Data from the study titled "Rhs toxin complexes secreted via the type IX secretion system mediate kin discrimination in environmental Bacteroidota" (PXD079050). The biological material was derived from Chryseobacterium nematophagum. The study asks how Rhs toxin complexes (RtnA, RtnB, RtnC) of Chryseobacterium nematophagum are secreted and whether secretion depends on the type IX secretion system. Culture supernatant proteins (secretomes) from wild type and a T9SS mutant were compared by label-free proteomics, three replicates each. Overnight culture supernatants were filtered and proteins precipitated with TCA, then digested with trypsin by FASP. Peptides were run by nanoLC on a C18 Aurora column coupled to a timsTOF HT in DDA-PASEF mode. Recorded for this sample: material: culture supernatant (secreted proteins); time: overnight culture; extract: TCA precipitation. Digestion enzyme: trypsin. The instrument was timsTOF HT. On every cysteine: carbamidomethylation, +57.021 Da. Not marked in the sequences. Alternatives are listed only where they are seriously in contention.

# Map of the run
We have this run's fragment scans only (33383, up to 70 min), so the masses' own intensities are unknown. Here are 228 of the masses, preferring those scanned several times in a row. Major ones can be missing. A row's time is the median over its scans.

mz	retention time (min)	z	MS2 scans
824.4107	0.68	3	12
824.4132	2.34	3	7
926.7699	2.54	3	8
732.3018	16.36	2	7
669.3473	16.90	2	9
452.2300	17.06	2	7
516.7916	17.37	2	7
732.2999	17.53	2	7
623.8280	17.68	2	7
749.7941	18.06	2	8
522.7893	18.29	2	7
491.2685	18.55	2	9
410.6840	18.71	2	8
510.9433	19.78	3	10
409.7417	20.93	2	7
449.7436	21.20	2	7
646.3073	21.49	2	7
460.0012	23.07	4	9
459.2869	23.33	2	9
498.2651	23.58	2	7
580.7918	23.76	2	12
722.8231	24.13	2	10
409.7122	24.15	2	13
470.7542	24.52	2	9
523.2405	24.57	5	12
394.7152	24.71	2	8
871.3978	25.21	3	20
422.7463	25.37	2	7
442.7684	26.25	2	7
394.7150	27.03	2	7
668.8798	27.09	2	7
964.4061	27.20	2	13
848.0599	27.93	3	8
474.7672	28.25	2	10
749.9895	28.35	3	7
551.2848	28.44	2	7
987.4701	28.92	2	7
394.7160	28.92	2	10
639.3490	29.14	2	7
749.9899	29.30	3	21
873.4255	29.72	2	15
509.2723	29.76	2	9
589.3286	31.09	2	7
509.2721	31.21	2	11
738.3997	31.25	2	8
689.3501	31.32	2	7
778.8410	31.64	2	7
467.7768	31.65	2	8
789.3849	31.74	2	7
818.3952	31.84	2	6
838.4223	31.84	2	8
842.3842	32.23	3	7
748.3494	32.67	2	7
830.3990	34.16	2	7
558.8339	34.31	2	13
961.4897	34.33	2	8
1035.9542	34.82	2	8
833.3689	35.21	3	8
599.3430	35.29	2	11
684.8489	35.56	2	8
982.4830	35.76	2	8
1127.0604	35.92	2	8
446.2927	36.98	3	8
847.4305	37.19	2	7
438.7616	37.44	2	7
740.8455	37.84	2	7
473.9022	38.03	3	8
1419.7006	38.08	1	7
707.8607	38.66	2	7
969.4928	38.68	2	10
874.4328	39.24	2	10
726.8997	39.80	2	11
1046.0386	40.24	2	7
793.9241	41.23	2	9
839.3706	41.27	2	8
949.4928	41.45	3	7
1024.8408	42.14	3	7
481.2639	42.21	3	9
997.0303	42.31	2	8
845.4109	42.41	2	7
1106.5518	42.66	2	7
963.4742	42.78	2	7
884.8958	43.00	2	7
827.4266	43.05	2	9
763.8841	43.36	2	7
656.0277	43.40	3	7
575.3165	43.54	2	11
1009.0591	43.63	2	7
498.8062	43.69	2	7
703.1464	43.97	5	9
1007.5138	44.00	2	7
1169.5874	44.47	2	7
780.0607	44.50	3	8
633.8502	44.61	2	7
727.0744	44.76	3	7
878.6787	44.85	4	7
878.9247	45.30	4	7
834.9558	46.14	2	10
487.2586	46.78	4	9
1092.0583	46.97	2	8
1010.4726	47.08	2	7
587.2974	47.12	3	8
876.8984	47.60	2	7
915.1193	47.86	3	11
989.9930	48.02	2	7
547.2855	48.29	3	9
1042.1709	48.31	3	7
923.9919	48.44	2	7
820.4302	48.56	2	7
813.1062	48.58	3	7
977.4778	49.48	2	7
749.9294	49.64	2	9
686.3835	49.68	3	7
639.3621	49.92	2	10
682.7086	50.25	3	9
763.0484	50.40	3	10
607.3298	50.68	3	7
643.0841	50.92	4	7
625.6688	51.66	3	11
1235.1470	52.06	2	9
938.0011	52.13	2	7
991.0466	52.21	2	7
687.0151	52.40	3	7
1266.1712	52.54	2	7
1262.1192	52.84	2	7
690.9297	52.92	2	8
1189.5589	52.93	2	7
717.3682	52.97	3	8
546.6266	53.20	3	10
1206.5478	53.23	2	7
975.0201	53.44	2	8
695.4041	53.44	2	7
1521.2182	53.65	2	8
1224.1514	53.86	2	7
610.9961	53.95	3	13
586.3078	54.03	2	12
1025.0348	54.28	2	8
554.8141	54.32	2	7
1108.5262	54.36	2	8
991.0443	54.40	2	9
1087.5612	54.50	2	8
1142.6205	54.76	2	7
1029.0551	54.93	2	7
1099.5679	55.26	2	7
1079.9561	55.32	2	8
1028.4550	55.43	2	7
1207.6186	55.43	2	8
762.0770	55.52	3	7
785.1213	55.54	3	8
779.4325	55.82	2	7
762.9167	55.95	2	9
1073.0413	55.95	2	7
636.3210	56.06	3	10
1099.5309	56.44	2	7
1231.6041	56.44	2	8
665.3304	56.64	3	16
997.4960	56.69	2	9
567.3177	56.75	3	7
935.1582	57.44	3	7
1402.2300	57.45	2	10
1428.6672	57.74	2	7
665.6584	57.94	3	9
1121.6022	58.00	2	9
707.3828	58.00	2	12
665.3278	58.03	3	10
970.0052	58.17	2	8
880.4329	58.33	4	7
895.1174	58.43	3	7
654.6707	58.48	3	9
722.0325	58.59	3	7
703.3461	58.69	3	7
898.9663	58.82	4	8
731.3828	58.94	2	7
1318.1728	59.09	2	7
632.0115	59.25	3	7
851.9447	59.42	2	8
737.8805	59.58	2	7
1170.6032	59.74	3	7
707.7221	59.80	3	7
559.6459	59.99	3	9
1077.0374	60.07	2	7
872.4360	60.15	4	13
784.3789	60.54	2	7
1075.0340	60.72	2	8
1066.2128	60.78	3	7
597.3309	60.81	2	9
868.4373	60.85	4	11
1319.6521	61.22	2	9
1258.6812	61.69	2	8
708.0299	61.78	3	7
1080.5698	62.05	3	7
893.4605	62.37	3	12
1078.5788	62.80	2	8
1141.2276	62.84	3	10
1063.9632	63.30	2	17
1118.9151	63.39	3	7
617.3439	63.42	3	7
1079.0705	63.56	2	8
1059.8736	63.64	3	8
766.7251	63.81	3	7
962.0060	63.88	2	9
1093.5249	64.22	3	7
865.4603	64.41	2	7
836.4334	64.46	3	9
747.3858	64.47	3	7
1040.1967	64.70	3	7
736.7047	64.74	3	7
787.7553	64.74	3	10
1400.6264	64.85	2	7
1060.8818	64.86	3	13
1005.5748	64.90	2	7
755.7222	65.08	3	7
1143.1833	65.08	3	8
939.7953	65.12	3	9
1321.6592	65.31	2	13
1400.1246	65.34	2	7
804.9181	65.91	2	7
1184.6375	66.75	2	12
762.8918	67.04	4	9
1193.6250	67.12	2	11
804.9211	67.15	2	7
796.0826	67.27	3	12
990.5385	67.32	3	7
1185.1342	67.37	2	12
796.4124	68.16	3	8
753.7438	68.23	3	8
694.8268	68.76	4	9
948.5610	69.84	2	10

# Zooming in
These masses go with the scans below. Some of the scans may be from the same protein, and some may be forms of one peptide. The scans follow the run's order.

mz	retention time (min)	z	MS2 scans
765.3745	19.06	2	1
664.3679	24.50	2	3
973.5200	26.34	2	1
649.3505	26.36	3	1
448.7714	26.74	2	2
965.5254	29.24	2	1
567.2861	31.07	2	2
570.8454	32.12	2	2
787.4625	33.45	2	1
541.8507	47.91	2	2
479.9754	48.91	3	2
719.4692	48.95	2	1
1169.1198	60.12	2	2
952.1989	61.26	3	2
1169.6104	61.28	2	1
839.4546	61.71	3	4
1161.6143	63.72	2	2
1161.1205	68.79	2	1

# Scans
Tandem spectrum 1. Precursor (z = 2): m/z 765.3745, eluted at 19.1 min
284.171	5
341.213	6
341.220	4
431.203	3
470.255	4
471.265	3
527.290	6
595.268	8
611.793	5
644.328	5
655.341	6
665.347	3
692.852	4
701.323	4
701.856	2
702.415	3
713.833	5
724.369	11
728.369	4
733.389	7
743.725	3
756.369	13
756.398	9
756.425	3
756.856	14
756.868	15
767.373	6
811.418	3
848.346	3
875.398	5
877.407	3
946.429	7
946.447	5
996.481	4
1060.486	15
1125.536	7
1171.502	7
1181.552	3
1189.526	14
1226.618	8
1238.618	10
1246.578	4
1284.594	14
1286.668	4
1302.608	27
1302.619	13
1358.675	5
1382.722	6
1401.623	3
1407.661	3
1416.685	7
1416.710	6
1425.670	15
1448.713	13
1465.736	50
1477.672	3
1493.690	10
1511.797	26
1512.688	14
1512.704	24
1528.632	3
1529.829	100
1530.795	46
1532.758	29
Candidate peptides:
- NIIENAM[Oxidation]NSKDHK (confidence 99%)
Peak annotations: 284.17 is y2, 341.22 is b3, 470.26 is b4, 527.29 is y4, 595.27 is y10^2, 655.34 is b6, 728.37 is y6, 756.37 is precursor-H2O^2, 756.86 is precursor-NH3^2, 875.40 is y7, 946.45 is y8, 996.48 is y9-CH4SO, 1060.49 is y9, 1125.54 is y10-CH4SO, 1171.50 is y10-H2O, 1189.53 is y10, 1238.62 is y11-CH4SO, 1246.58 is b11, 1284.59 is y11-H2O, 1302.61 is y11

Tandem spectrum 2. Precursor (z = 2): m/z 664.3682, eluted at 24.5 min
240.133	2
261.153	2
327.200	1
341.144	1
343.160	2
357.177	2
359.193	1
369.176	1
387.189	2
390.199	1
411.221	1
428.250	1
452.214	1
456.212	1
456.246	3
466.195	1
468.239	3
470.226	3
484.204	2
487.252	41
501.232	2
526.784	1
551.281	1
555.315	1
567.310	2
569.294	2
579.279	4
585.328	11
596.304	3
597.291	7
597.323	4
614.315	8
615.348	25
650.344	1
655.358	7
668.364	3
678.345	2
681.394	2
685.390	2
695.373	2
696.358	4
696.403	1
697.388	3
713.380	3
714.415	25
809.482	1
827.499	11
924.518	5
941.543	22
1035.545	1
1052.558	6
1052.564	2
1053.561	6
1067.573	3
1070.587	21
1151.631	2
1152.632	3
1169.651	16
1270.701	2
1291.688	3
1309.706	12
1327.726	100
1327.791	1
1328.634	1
Candidate peptides:
- GTVENLVKPENK (confidence 99%)
Peak annotations: 240.13 is b3-H2O, 261.15 is y2, 341.14 is internal-PEN, 343.16 is internal-VEN, 357.18 is internal-ENL, 359.19 is a4, 369.18 is b4-H2O, 387.19 is b4, 390.20 is y3, 456.25 is internal-VENL, 470.23 is y4-NH3, 484.20 is b5-NH3, 487.25 is y4, 501.23 is b5, 585.33 is y10^2, 596.30 is b6-H2O, 597.29 is b6-NH3, 614.32 is b6, 615.35 is y5, 655.36 is precursor-H2O^2, 685.39 is a7, 695.37 is b7-H2O, 696.36 is b7-NH3, 696.40 is y6-H2O, 697.39 is y6-NH3, 713.38 is b7, 714.42 is y6, 809.48 is y7-H2O, 827.50 is y7, 924.52 is y8-NH3, 941.54 is y8, 1053.56 is y9-NH3, 1067.57 is b10, 1070.59 is y9, 1152.63 is y10-NH3, 1169.65 is y10, 1270.70 is y11, 1327.73 is precursor

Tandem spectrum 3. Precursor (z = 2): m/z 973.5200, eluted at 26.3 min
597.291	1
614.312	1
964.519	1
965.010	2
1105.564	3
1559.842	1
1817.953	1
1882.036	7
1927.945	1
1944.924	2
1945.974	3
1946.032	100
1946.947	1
Against scan 2, this peptide measures about 618.30 Da heavier. The peaks in common include that scan's b6. Moved by the same mass: that scan's y4 to 1105.56 (y9 here), y8 to 1559.84 (y13 here).
Candidate peptides:
- GTVENLVKPENKEM[Oxidation]LTK (confidence 60%)
Peak annotations: 597.29 is b6-NH3, 614.31 is b6, 964.52 is precursor-H2O^2, 965.01 is precursor-NH3^2, 1105.56 is y9, 1559.84 is y13, 1946.03 is precursor

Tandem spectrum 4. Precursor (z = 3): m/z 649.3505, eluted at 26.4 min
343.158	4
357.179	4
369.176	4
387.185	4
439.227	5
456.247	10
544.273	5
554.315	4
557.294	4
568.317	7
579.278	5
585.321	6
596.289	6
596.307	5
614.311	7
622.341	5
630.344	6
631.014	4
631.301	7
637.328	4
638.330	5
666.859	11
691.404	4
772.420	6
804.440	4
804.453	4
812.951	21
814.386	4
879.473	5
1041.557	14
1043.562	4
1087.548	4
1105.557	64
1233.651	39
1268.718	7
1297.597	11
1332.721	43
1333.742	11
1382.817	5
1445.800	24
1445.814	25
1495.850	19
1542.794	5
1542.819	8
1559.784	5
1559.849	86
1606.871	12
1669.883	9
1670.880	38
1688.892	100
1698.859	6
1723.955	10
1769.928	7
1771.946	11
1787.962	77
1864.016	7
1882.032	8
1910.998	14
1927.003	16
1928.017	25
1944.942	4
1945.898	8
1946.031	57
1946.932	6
Against scan 2, the neutral mass is about 618.31 Da heavier. Shared peaks include that scan's b4 and b6. Moved by the same mass: that scan's y2 to 879.47 (y7 here), y4 to 1105.56 (y9 here), y5 to 1233.65 (y10 here), y6 to 1332.72 (y11 here), y7 to 1445.80 (y12 here).
Candidate peptides:
- GTVENLVKPENKEM[Oxidation]LTK (confidence 99%)
Peak annotations: 357.18 is internal-ENL, 369.18 is b4-H2O, 387.19 is b4, 456.25 is internal-VENL, 544.27 is y9-H2O^2, 596.31 is b6-H2O, 614.31 is b6, 630.34 is y16^3, 637.33 is y5, 666.86 is y11^2, 879.47 is y7, 1041.56 is y9-CH4SO, 1087.55 is y9-H2O, 1105.56 is y9, 1233.65 is y10, 1268.72 is y11-CH4SO, 1332.72 is y11, 1445.80 is y12, 1495.85 is y13-CH4SO, 1542.82 is y13-NH3, 1559.85 is y13, 1670.88 is y14-H2O, 1688.89 is y14, 1698.86 is b15, 1723.96 is y15-CH4SO, 1769.93 is y15-H2O, 1787.96 is y15, 1946.03 is precursor

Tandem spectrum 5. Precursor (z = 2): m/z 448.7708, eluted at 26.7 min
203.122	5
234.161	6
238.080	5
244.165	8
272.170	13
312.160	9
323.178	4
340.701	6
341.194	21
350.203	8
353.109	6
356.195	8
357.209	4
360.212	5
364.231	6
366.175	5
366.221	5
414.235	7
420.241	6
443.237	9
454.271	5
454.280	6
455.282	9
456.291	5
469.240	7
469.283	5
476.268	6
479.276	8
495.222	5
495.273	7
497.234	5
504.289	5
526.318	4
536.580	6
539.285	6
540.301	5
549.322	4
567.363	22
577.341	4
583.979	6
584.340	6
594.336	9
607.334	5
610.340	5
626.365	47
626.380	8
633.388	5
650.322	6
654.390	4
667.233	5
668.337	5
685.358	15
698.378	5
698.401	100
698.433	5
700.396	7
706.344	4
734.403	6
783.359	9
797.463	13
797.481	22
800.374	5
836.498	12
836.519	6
Candidate peptides:
- VVMLLHGK (confidence 90%)
Peak annotations: 341.19 is y3, 454.28 is y4, 495.27 is internal-MLLH, 567.36 is y5, 698.40 is y6, 797.46 is y7

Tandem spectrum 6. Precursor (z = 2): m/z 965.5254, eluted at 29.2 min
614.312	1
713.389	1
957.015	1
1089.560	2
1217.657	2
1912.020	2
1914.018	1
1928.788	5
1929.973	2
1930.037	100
Relative to scan 4, the neutral mass is about 15.99 Da lighter. Shared peaks include that scan's b6. Shifted by that mass: that scan's y9 to 1089.56, y10 to 1217.66.
Candidate peptides:
- GTVENLVKPENKEMLTK (confidence 60%)
Peak annotations: 614.31 is b6, 713.39 is b7, 957.02 is precursor-NH3^2, 1089.56 is y9, 1217.66 is y10, 1930.04 is precursor

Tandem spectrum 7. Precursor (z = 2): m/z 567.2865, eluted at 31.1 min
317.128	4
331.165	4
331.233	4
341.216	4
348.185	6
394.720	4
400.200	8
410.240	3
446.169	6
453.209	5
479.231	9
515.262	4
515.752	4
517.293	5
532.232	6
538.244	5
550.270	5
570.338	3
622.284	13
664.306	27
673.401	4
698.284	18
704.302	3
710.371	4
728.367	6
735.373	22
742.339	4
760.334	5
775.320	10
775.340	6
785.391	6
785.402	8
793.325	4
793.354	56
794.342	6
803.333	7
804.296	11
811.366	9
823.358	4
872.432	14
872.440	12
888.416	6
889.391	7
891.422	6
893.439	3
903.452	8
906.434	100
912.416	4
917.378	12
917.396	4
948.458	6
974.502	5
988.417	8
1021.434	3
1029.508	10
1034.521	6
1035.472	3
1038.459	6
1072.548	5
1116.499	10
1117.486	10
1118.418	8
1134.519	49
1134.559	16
Relative to scan 1, the neutral mass is about 396.18 Da lighter. The peaks in common include scan 1's b3. Moved by the same mass: that scan's y7 to 479.23 (y4 here), y8 to 550.27 (y5 here), y9 to 664.31 (y6 here), y10 to 793.35 (y7 here), y11 to 906.43 (y8 here).
Candidate peptides:
- NIIENAMNSK (confidence 99%)
Peak annotations: 317.13 is internal-NAM, 331.17 is y3-NH3, 341.22 is b3, 348.19 is y3, 446.17 is internal-ENAM, 479.23 is y4, 550.27 is y5, 664.31 is y6, 775.34 is y7-H2O, 793.35 is y7, 888.42 is y8-H2O, 889.39 is y8-NH3, 906.43 is y8

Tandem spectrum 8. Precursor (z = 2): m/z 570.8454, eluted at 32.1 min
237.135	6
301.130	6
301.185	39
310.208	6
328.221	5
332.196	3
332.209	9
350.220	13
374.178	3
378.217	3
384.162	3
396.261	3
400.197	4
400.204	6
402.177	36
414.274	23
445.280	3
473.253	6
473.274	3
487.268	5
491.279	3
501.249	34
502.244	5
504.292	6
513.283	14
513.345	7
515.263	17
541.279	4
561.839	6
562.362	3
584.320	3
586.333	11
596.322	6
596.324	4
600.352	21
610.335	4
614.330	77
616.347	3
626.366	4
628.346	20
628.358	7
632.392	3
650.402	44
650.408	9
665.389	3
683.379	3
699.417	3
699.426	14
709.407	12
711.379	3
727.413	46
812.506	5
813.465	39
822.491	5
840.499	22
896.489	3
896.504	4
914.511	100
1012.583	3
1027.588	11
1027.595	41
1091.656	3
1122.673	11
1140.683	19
Candidate peptides:
- ILTYHVLPGK (confidence 99%)
Peak annotations: 237.14 is internal-HV, 301.13 is internal-YH, 301.19 is y3, 310.21 is b3-H2O, 328.22 is b3, 350.22 is internal-HVL, 396.26 is y4-H2O, 400.20 is internal-YHV, 402.18 is internal-TYH, 414.27 is y4, 473.27 is b4-H2O, 491.28 is b4, 501.25 is internal-TYHV, 513.28 is internal-YHVL, 513.35 is y5, 515.26 is internal-LTYH, 561.84 is precursor-H2O^2, 600.35 is a5, 610.34 is b5-H2O, 628.35 is b5, 650.40 is y6, 699.42 is a6, 709.41 is b6-H2O, 727.41 is b6, 812.51 is a7, 813.47 is y7, 822.49 is b7-H2O, 840.50 is b7, 896.50 is y8-H2O, 914.51 is y8, 1027.60 is y9, 1140.68 is precursor

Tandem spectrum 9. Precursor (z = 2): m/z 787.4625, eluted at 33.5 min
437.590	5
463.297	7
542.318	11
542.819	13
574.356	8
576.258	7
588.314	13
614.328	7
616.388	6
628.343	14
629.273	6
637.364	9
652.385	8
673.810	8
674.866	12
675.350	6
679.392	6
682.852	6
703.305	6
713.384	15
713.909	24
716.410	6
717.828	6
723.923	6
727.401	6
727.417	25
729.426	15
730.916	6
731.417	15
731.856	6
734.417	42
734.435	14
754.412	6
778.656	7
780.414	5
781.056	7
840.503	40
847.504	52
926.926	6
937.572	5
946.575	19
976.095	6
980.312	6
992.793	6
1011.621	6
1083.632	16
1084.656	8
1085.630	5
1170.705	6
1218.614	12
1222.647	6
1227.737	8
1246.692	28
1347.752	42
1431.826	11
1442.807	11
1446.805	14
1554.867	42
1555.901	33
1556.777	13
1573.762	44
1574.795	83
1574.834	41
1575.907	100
Compared with scan 8, the neutral mass is about 433.23 Da heavier. The peaks in common include scan 8's b5, b6 and b7. Moved by the same mass: that scan's y3 to 734.42 (y7 here), y4 to 847.50 (y8 here), y5 to 946.58 (y9 here), y6 to 1083.63 (y10 here), y7 to 1246.69 (y11 here).
Candidate peptides:
- ILTYHVLPGKFSAK (confidence 99%)
Peak annotations: 542.32 is y10^2, 542.82 is y10^2 M+1, 588.31 is internal-PGKFSA, 628.34 is b5, 637.36 is y6, 716.41 is y7-H2O, 727.42 is b6, 730.92 is y13^2, 734.42 is y7, 840.50 is b7, 847.50 is y8, 946.58 is y9, 1083.63 is y10, 1246.69 is y11, 1347.75 is y12, 1442.81 is y13-H2O

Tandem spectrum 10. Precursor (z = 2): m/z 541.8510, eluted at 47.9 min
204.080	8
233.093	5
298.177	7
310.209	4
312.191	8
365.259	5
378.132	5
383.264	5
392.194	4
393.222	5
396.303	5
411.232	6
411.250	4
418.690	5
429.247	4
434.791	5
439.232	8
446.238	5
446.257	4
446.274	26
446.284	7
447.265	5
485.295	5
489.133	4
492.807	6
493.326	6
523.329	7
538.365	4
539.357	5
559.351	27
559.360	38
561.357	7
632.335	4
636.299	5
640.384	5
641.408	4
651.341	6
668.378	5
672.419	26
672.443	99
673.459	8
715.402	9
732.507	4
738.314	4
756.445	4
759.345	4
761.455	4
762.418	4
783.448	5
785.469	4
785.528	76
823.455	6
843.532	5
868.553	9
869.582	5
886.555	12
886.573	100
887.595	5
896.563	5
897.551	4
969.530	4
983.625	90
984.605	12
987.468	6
Candidate peptides:
- VPTLLIIGTR (confidence 99%)
Peak annotations: 298.18 is b3, 312.19 is internal-PTL, 429.25 is y4-NH3, 434.79 is y8-H2O^2, 446.27 is y4, 538.37 is internal-PTLLI, 559.36 is y5, 672.44 is y6, 732.51 is b7-H2O, 785.53 is y7, 886.57 is y8, 983.63 is y9

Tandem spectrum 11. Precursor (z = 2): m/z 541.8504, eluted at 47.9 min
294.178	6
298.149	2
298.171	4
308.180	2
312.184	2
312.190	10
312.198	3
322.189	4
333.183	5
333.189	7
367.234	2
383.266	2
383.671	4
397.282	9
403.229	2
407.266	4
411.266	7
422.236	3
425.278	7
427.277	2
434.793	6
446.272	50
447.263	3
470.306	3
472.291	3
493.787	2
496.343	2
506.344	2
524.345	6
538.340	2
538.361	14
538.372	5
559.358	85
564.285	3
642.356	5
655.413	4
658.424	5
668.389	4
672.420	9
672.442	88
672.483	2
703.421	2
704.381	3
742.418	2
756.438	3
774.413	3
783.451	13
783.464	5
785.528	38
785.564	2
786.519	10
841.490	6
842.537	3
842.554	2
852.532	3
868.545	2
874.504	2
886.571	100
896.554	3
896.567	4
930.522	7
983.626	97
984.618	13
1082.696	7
Same precursor as scan 10 and at about the same time. Recurring here: that scan's y4, y5, y6, y7, y8 and y9.
Candidate peptides:
- VPTLLIIGTR (confidence 99%)
Peak annotations: 312.19 is internal-PTL, 333.19 is y3, 383.27 is a4, 397.28 is internal-LIIG, 411.27 is b4, 425.28 is internal-PTLL, 446.27 is y4, 524.35 is b5, 538.36 is internal-PTLLI, 559.36 is y5, 655.41 is y6-NH3, 672.44 is y6, 785.53 is y7, 886.57 is y8, 983.63 is y9, 1082.70 is precursor

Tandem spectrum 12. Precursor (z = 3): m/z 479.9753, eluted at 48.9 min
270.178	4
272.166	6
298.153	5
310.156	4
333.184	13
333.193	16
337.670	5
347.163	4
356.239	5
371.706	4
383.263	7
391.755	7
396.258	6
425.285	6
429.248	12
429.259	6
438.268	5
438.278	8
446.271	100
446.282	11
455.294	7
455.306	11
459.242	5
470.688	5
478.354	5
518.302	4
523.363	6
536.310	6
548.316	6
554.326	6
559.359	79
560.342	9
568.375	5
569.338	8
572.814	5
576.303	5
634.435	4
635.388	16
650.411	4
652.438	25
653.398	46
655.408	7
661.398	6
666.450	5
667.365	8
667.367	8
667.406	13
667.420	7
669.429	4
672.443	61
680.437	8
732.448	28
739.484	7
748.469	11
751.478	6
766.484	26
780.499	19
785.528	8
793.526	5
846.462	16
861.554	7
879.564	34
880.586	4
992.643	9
Compared with scan 10, the neutral mass is about 355.22 Da heavier. The peaks in common include scan 10's y4, y5, y6 and y7. Moved by the same mass: scan 10's b3 to 653.40 (b6 here).
Candidate peptides:
- NIKVPTLLIIGTR (confidence 99%)
Peak annotations: 333.18 is y3, 429.25 is y4-NH3, 438.27 is b4-NH3, 446.27 is y4, 455.29 is b4, 559.36 is y5, 635.39 is b6-H2O, 653.40 is b6, 655.41 is y6-NH3, 672.44 is y6, 748.47 is b7-H2O, 766.48 is b7, 785.53 is y7, 861.55 is b8-H2O, 879.56 is b8, 992.64 is b9

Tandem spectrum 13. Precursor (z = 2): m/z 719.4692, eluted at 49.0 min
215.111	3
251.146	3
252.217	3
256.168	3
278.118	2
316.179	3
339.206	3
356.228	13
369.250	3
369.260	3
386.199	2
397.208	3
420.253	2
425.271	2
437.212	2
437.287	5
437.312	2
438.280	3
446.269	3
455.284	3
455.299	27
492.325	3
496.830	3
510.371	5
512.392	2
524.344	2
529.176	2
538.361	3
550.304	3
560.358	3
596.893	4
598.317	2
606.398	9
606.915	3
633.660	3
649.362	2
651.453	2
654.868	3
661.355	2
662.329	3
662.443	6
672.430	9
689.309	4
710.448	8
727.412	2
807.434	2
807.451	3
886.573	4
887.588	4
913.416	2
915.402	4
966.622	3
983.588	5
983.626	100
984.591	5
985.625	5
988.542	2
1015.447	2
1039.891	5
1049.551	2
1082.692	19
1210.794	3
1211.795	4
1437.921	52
Same neutral mass as scan 12, at another charge and at about the same time. Recurring here: that scan's b4, y4 and y6.
Candidate peptides:
- NIKVPTLLIIGTR (confidence 99%)
Peak annotations: 339.21 is b3-NH3, 356.23 is b3, 437.29 is b4-H2O, 446.27 is y4, 455.30 is b4, 492.33 is y9^2, 496.83 is b9^2, 538.36 is internal-PTLLI, 596.89 is y11-H2O^2, 662.44 is y12^2, 672.43 is y6, 710.45 is precursor-H2O^2, 886.57 is y8, 983.63 is y9, 1082.69 is y10, 1210.79 is y11, 1211.80 is y11 M+1, 1437.92 is precursor

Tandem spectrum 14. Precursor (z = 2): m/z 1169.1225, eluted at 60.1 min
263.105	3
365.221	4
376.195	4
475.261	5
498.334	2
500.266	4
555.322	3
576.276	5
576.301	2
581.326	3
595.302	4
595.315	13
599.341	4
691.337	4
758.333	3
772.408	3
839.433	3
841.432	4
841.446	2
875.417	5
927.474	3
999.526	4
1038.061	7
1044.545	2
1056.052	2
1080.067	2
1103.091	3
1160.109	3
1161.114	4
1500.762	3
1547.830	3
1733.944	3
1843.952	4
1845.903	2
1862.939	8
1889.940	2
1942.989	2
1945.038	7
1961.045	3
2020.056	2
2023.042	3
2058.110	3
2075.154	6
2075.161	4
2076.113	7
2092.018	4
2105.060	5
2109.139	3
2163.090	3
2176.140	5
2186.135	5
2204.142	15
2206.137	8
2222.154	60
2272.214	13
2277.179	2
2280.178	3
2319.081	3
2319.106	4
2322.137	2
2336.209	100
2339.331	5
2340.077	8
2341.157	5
Candidate peptides:
- VTIADVNQSNGVIHVVDTVLM[Oxidation]P (confidence 90%)
Peak annotations: 263.11 is y2, 376.20 is y3, 475.26 is y4, 500.27 is b5, 576.30 is y5, 581.33 is b6-H2O, 599.34 is b6, 691.34 is y6, 841.45 is b8, 1038.06 is b20^2, 1160.11 is precursor-H2O^2, 1547.83 is b15, 1845.90 is b18-NH3, 1862.94 is b18, 1945.04 is b19-NH3, 2058.11 is b20-NH3, 2075.15 is b20, 2204.14 is b21-H2O, 2222.15 is b21

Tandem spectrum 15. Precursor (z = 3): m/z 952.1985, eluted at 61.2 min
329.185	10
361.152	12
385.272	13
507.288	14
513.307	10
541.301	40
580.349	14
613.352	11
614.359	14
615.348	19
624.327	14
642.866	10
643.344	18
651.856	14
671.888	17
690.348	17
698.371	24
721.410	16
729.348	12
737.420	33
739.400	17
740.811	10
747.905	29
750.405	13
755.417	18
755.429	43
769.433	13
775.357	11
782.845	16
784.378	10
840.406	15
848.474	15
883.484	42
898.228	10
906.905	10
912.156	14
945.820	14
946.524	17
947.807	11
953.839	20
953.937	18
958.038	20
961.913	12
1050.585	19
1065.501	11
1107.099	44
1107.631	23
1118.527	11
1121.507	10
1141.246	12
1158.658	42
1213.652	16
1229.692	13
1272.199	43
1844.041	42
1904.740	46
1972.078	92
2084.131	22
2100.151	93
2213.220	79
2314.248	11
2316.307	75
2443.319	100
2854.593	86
Candidate peptides:
- AAGLVETLQGAGPFTVLAPTDAAFAKLPK (confidence 90%)
Peak annotations: 513.31 is a6, 541.30 is b6, 615.35 is y12^2, 624.33 is b7-H2O, 671.89 is y13^2, 721.41 is y14^2, 737.42 is b8-H2O, 755.43 is b8, 883.48 is b9, 946.52 is precursor-NH3^3, 958.04 is y19^2, 1050.59 is y21^2, 1107.10 is y22^2, 1158.66 is y11, 1213.65 is y24-NH3^2, 1229.69 is y12, 1844.04 is y18, 1972.08 is y20, 2100.15 is y21, 2213.22 is y22, 2314.25 is y23, 2443.32 is y24

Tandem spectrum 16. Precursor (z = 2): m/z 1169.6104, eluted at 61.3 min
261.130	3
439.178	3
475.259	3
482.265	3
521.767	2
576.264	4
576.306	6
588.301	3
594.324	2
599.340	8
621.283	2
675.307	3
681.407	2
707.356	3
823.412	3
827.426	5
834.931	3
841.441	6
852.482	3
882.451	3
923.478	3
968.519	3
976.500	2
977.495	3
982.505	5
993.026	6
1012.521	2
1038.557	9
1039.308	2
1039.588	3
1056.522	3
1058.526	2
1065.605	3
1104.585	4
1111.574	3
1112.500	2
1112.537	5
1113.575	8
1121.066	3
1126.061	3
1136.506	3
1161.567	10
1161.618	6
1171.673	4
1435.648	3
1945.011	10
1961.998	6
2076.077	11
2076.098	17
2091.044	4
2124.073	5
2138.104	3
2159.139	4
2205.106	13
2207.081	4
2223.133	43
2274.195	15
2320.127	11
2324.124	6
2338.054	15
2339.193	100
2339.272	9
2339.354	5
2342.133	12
Compared with scan 14, the neutral mass is about 0.98 Da heavier. Recurring here: scan 14's b6, b8, y4 and y5. Moved by the same mass, divided by the ion's charge: that scan's b20 to 2076.10, b20^2 to 1038.56, b21 to 2223.13.
Candidate peptides:
- VTIADVNQSN[Deamidated]GVIHVVDTVLM[Oxidation]P (confidence 65%)
Peak annotations: 475.26 is y4, 482.27 is b5-H2O, 576.31 is y5, 599.34 is b6, 841.44 is b8, 923.48 is b18-H2O^2, 1038.56 is b20^2, 1945.01 is b19-H2O, 2076.10 is b20, 2159.14 is b21-CH4SO, 2205.11 is b21-H2O, 2223.13 is b21

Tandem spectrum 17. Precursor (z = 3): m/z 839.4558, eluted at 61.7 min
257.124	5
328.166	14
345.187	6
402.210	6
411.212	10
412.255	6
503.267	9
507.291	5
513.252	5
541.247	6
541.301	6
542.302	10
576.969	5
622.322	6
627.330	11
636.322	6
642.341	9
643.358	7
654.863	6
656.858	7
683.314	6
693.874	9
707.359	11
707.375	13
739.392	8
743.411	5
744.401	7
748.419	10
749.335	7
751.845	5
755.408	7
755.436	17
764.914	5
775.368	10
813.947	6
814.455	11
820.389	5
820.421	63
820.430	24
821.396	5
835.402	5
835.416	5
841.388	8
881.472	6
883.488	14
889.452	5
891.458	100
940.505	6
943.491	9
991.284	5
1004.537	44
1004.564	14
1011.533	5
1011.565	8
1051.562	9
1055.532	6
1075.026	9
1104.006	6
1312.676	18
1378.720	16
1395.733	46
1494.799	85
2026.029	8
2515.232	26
Compared with scan 15, this peptide measures about 338.23 Da lighter. Shared peaks include scan 15's b6, b8 and b9. Moved by the same mass, divided by the ion's charge: that scan's y11 to 820.42 (y8 here), y12 to 891.46 (y9 here), y21^2 to 881.47 (y18^2 here).
Candidate peptides:
- AAGLVETLQGAGPFTVLAPTDAAFAK (confidence 99%)
Peak annotations: 257.12 is internal-QGA, 412.26 is b5, 507.29 is y5, 541.30 is b6, 622.32 is y6, 642.34 is b7, 744.40 is y15-H2O^2, 755.44 is b8, 820.42 is y8, 881.47 is y18^2, 883.49 is b9, 891.46 is y9, 940.51 is b10, 1004.54 is y10, 1011.53 is b11, 1051.56 is b12-NH3, 1312.68 is b14, 1395.73 is b15-H2O, 1494.80 is b16-H2O

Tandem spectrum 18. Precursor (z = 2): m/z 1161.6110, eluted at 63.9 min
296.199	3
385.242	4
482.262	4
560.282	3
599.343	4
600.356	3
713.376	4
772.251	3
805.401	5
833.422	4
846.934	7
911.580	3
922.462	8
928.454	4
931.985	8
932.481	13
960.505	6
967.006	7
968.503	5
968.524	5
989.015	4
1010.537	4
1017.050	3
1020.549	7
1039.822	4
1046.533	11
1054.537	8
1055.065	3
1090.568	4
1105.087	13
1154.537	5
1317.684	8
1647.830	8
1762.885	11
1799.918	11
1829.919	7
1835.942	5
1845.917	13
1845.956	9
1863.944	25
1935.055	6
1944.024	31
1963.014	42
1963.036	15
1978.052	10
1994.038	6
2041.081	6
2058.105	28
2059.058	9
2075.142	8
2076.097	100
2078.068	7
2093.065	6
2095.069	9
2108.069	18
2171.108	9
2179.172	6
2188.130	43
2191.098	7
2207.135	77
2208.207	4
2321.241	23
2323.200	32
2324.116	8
Candidate peptides:
- VTIADVNQSN[Deamidated]GVIHVVDTVLMP (confidence 50%)
- VTIADVNQ[Deamidated]SNGVIHVVDTVLMP (confidence 15%)
Localization is not certain.
Peak annotations for the leading candidate: 296.20 is b3-H2O, 385.24 is b4, 482.26 is b5-H2O, 599.34 is b6, 713.38 is b7, 805.40 is y15^2, 932.48 is b18^2, 1010.54 is y9, 1762.89 is b17, 1835.94 is a18, 1845.92 is b18-H2O, 1863.94 is b18, 1963.01 is b19, 2058.11 is b20-H2O, 2059.06 is b20-NH3, 2076.10 is b20, 2207.14 is b21

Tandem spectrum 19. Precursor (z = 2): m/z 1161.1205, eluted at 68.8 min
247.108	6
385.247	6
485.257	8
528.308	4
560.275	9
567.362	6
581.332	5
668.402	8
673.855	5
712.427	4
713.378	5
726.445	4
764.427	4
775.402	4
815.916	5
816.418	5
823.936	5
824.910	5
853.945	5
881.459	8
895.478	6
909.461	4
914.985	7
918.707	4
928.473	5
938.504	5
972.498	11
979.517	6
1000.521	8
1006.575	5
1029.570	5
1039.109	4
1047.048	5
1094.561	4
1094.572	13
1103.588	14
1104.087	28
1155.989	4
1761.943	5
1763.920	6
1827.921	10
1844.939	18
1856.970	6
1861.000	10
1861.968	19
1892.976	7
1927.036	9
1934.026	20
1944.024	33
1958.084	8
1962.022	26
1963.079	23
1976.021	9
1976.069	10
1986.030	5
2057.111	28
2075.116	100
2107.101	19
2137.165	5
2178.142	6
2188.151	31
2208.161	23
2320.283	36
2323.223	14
Candidate peptides:
- VTIADVNQSNGVIHVVDTVLMP (confidence 90%)
Peak annotations: 247.11 is y2, 385.25 is b4, 581.33 is b6-H2O, 713.38 is b7, 823.94 is b16^2, 881.46 is b17^2, 928.47 is b9, 972.50 is b19-H2O^2, 1094.57 is b21-H2O^2, 1103.59 is b21^2, 1104.09 is b21^2 M+1, 1761.94 is b17, 1844.94 is b18-H2O, 1934.03 is a19, 1944.02 is b19-H2O, 1962.02 is b19, 2057.11 is b20-H2O, 2075.12 is b20, 2188.15 is b21-H2O

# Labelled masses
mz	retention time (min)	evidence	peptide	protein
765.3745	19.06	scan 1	NIIENAM[Oxidation]NSKDHK	Fasciclin domain-containing protein (A0A3M7LCB4)
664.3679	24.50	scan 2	GTVENLVKPENK	Fasciclin domain-containing protein (A0A3M7LCB4)
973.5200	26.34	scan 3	GTVENLVKPENKEM[Oxidation]LTK (uncertain)	Fasciclin domain-containing protein (A0A3M7LCB4), if the peptide is right
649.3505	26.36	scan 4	GTVENLVKPENKEM[Oxidation]LTK	Fasciclin domain-containing protein (A0A3M7LCB4)
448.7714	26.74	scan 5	VVMLLHGK	Alpha/beta hydrolase (A0A3M7L761)
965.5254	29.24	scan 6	GTVENLVKPENKEMLTK (uncertain)	Fasciclin domain-containing protein (A0A3M7LCB4), if the peptide is right
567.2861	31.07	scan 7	NIIENAMNSK	Fasciclin domain-containing protein (A0A3M7LCB4)
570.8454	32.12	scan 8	ILTYHVLPGK	Fasciclin domain-containing protein (A0A3M7LCB4)
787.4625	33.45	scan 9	ILTYHVLPGKFSAK	Fasciclin domain-containing protein (A0A3M7LCB4)
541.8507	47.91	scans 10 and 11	VPTLLIIGTR	Alpha/beta hydrolase (A0A3M7L761)
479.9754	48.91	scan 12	NIKVPTLLIIGTR	Alpha/beta hydrolase (A0A3M7L761)
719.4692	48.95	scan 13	NIKVPTLLIIGTR	Alpha/beta hydrolase (A0A3M7L761)
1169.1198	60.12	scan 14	VTIADVNQSNGVIHVVDTVLM[Oxidation]P	Fasciclin domain-containing protein (A0A3M7LCB4)
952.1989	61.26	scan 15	AAGLVETLQGAGPFTVLAPTDAAFAKLPK	Fasciclin domain-containing protein (A0A3M7LCB4)
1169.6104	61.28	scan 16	VTIADVNQSN[Deamidated]GVIHVVDTVLM[Oxidation]P (uncertain)	Fasciclin domain-containing protein (A0A3M7LCB4), if the peptide is right
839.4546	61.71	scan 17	AAGLVETLQGAGPFTVLAPTDAAFAK	Fasciclin domain-containing protein (A0A3M7LCB4)
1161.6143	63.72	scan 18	VTIADVNQSN[Deamidated]GVIHVVDTVLMP (only a guess)	Fasciclin domain-containing protein (A0A3M7LCB4), if the peptide is right
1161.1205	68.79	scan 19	VTIADVNQSNGVIHVVDTVLMP	Fasciclin domain-containing protein (A0A3M7LCB4)

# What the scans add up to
- Scans 1, 2, 4, 7, 8, 9, 14, 15, 17 and 19: 9 peptides of Fasciclin domain-containing protein (D1632_11320, A0A3M7LCB4). These scans cover residues 45-57, 65-124 and 168-189 of its 189 residues. Scans 3, 6, 16 and 18 may belong here too.
- Scans 5, 10, 11, 12 and 13: 3 peptides of Alpha/beta hydrolase (D1632_13305, A0A3M7L761). These scans cover residues 68-75 and 255-267 of its 331 residues.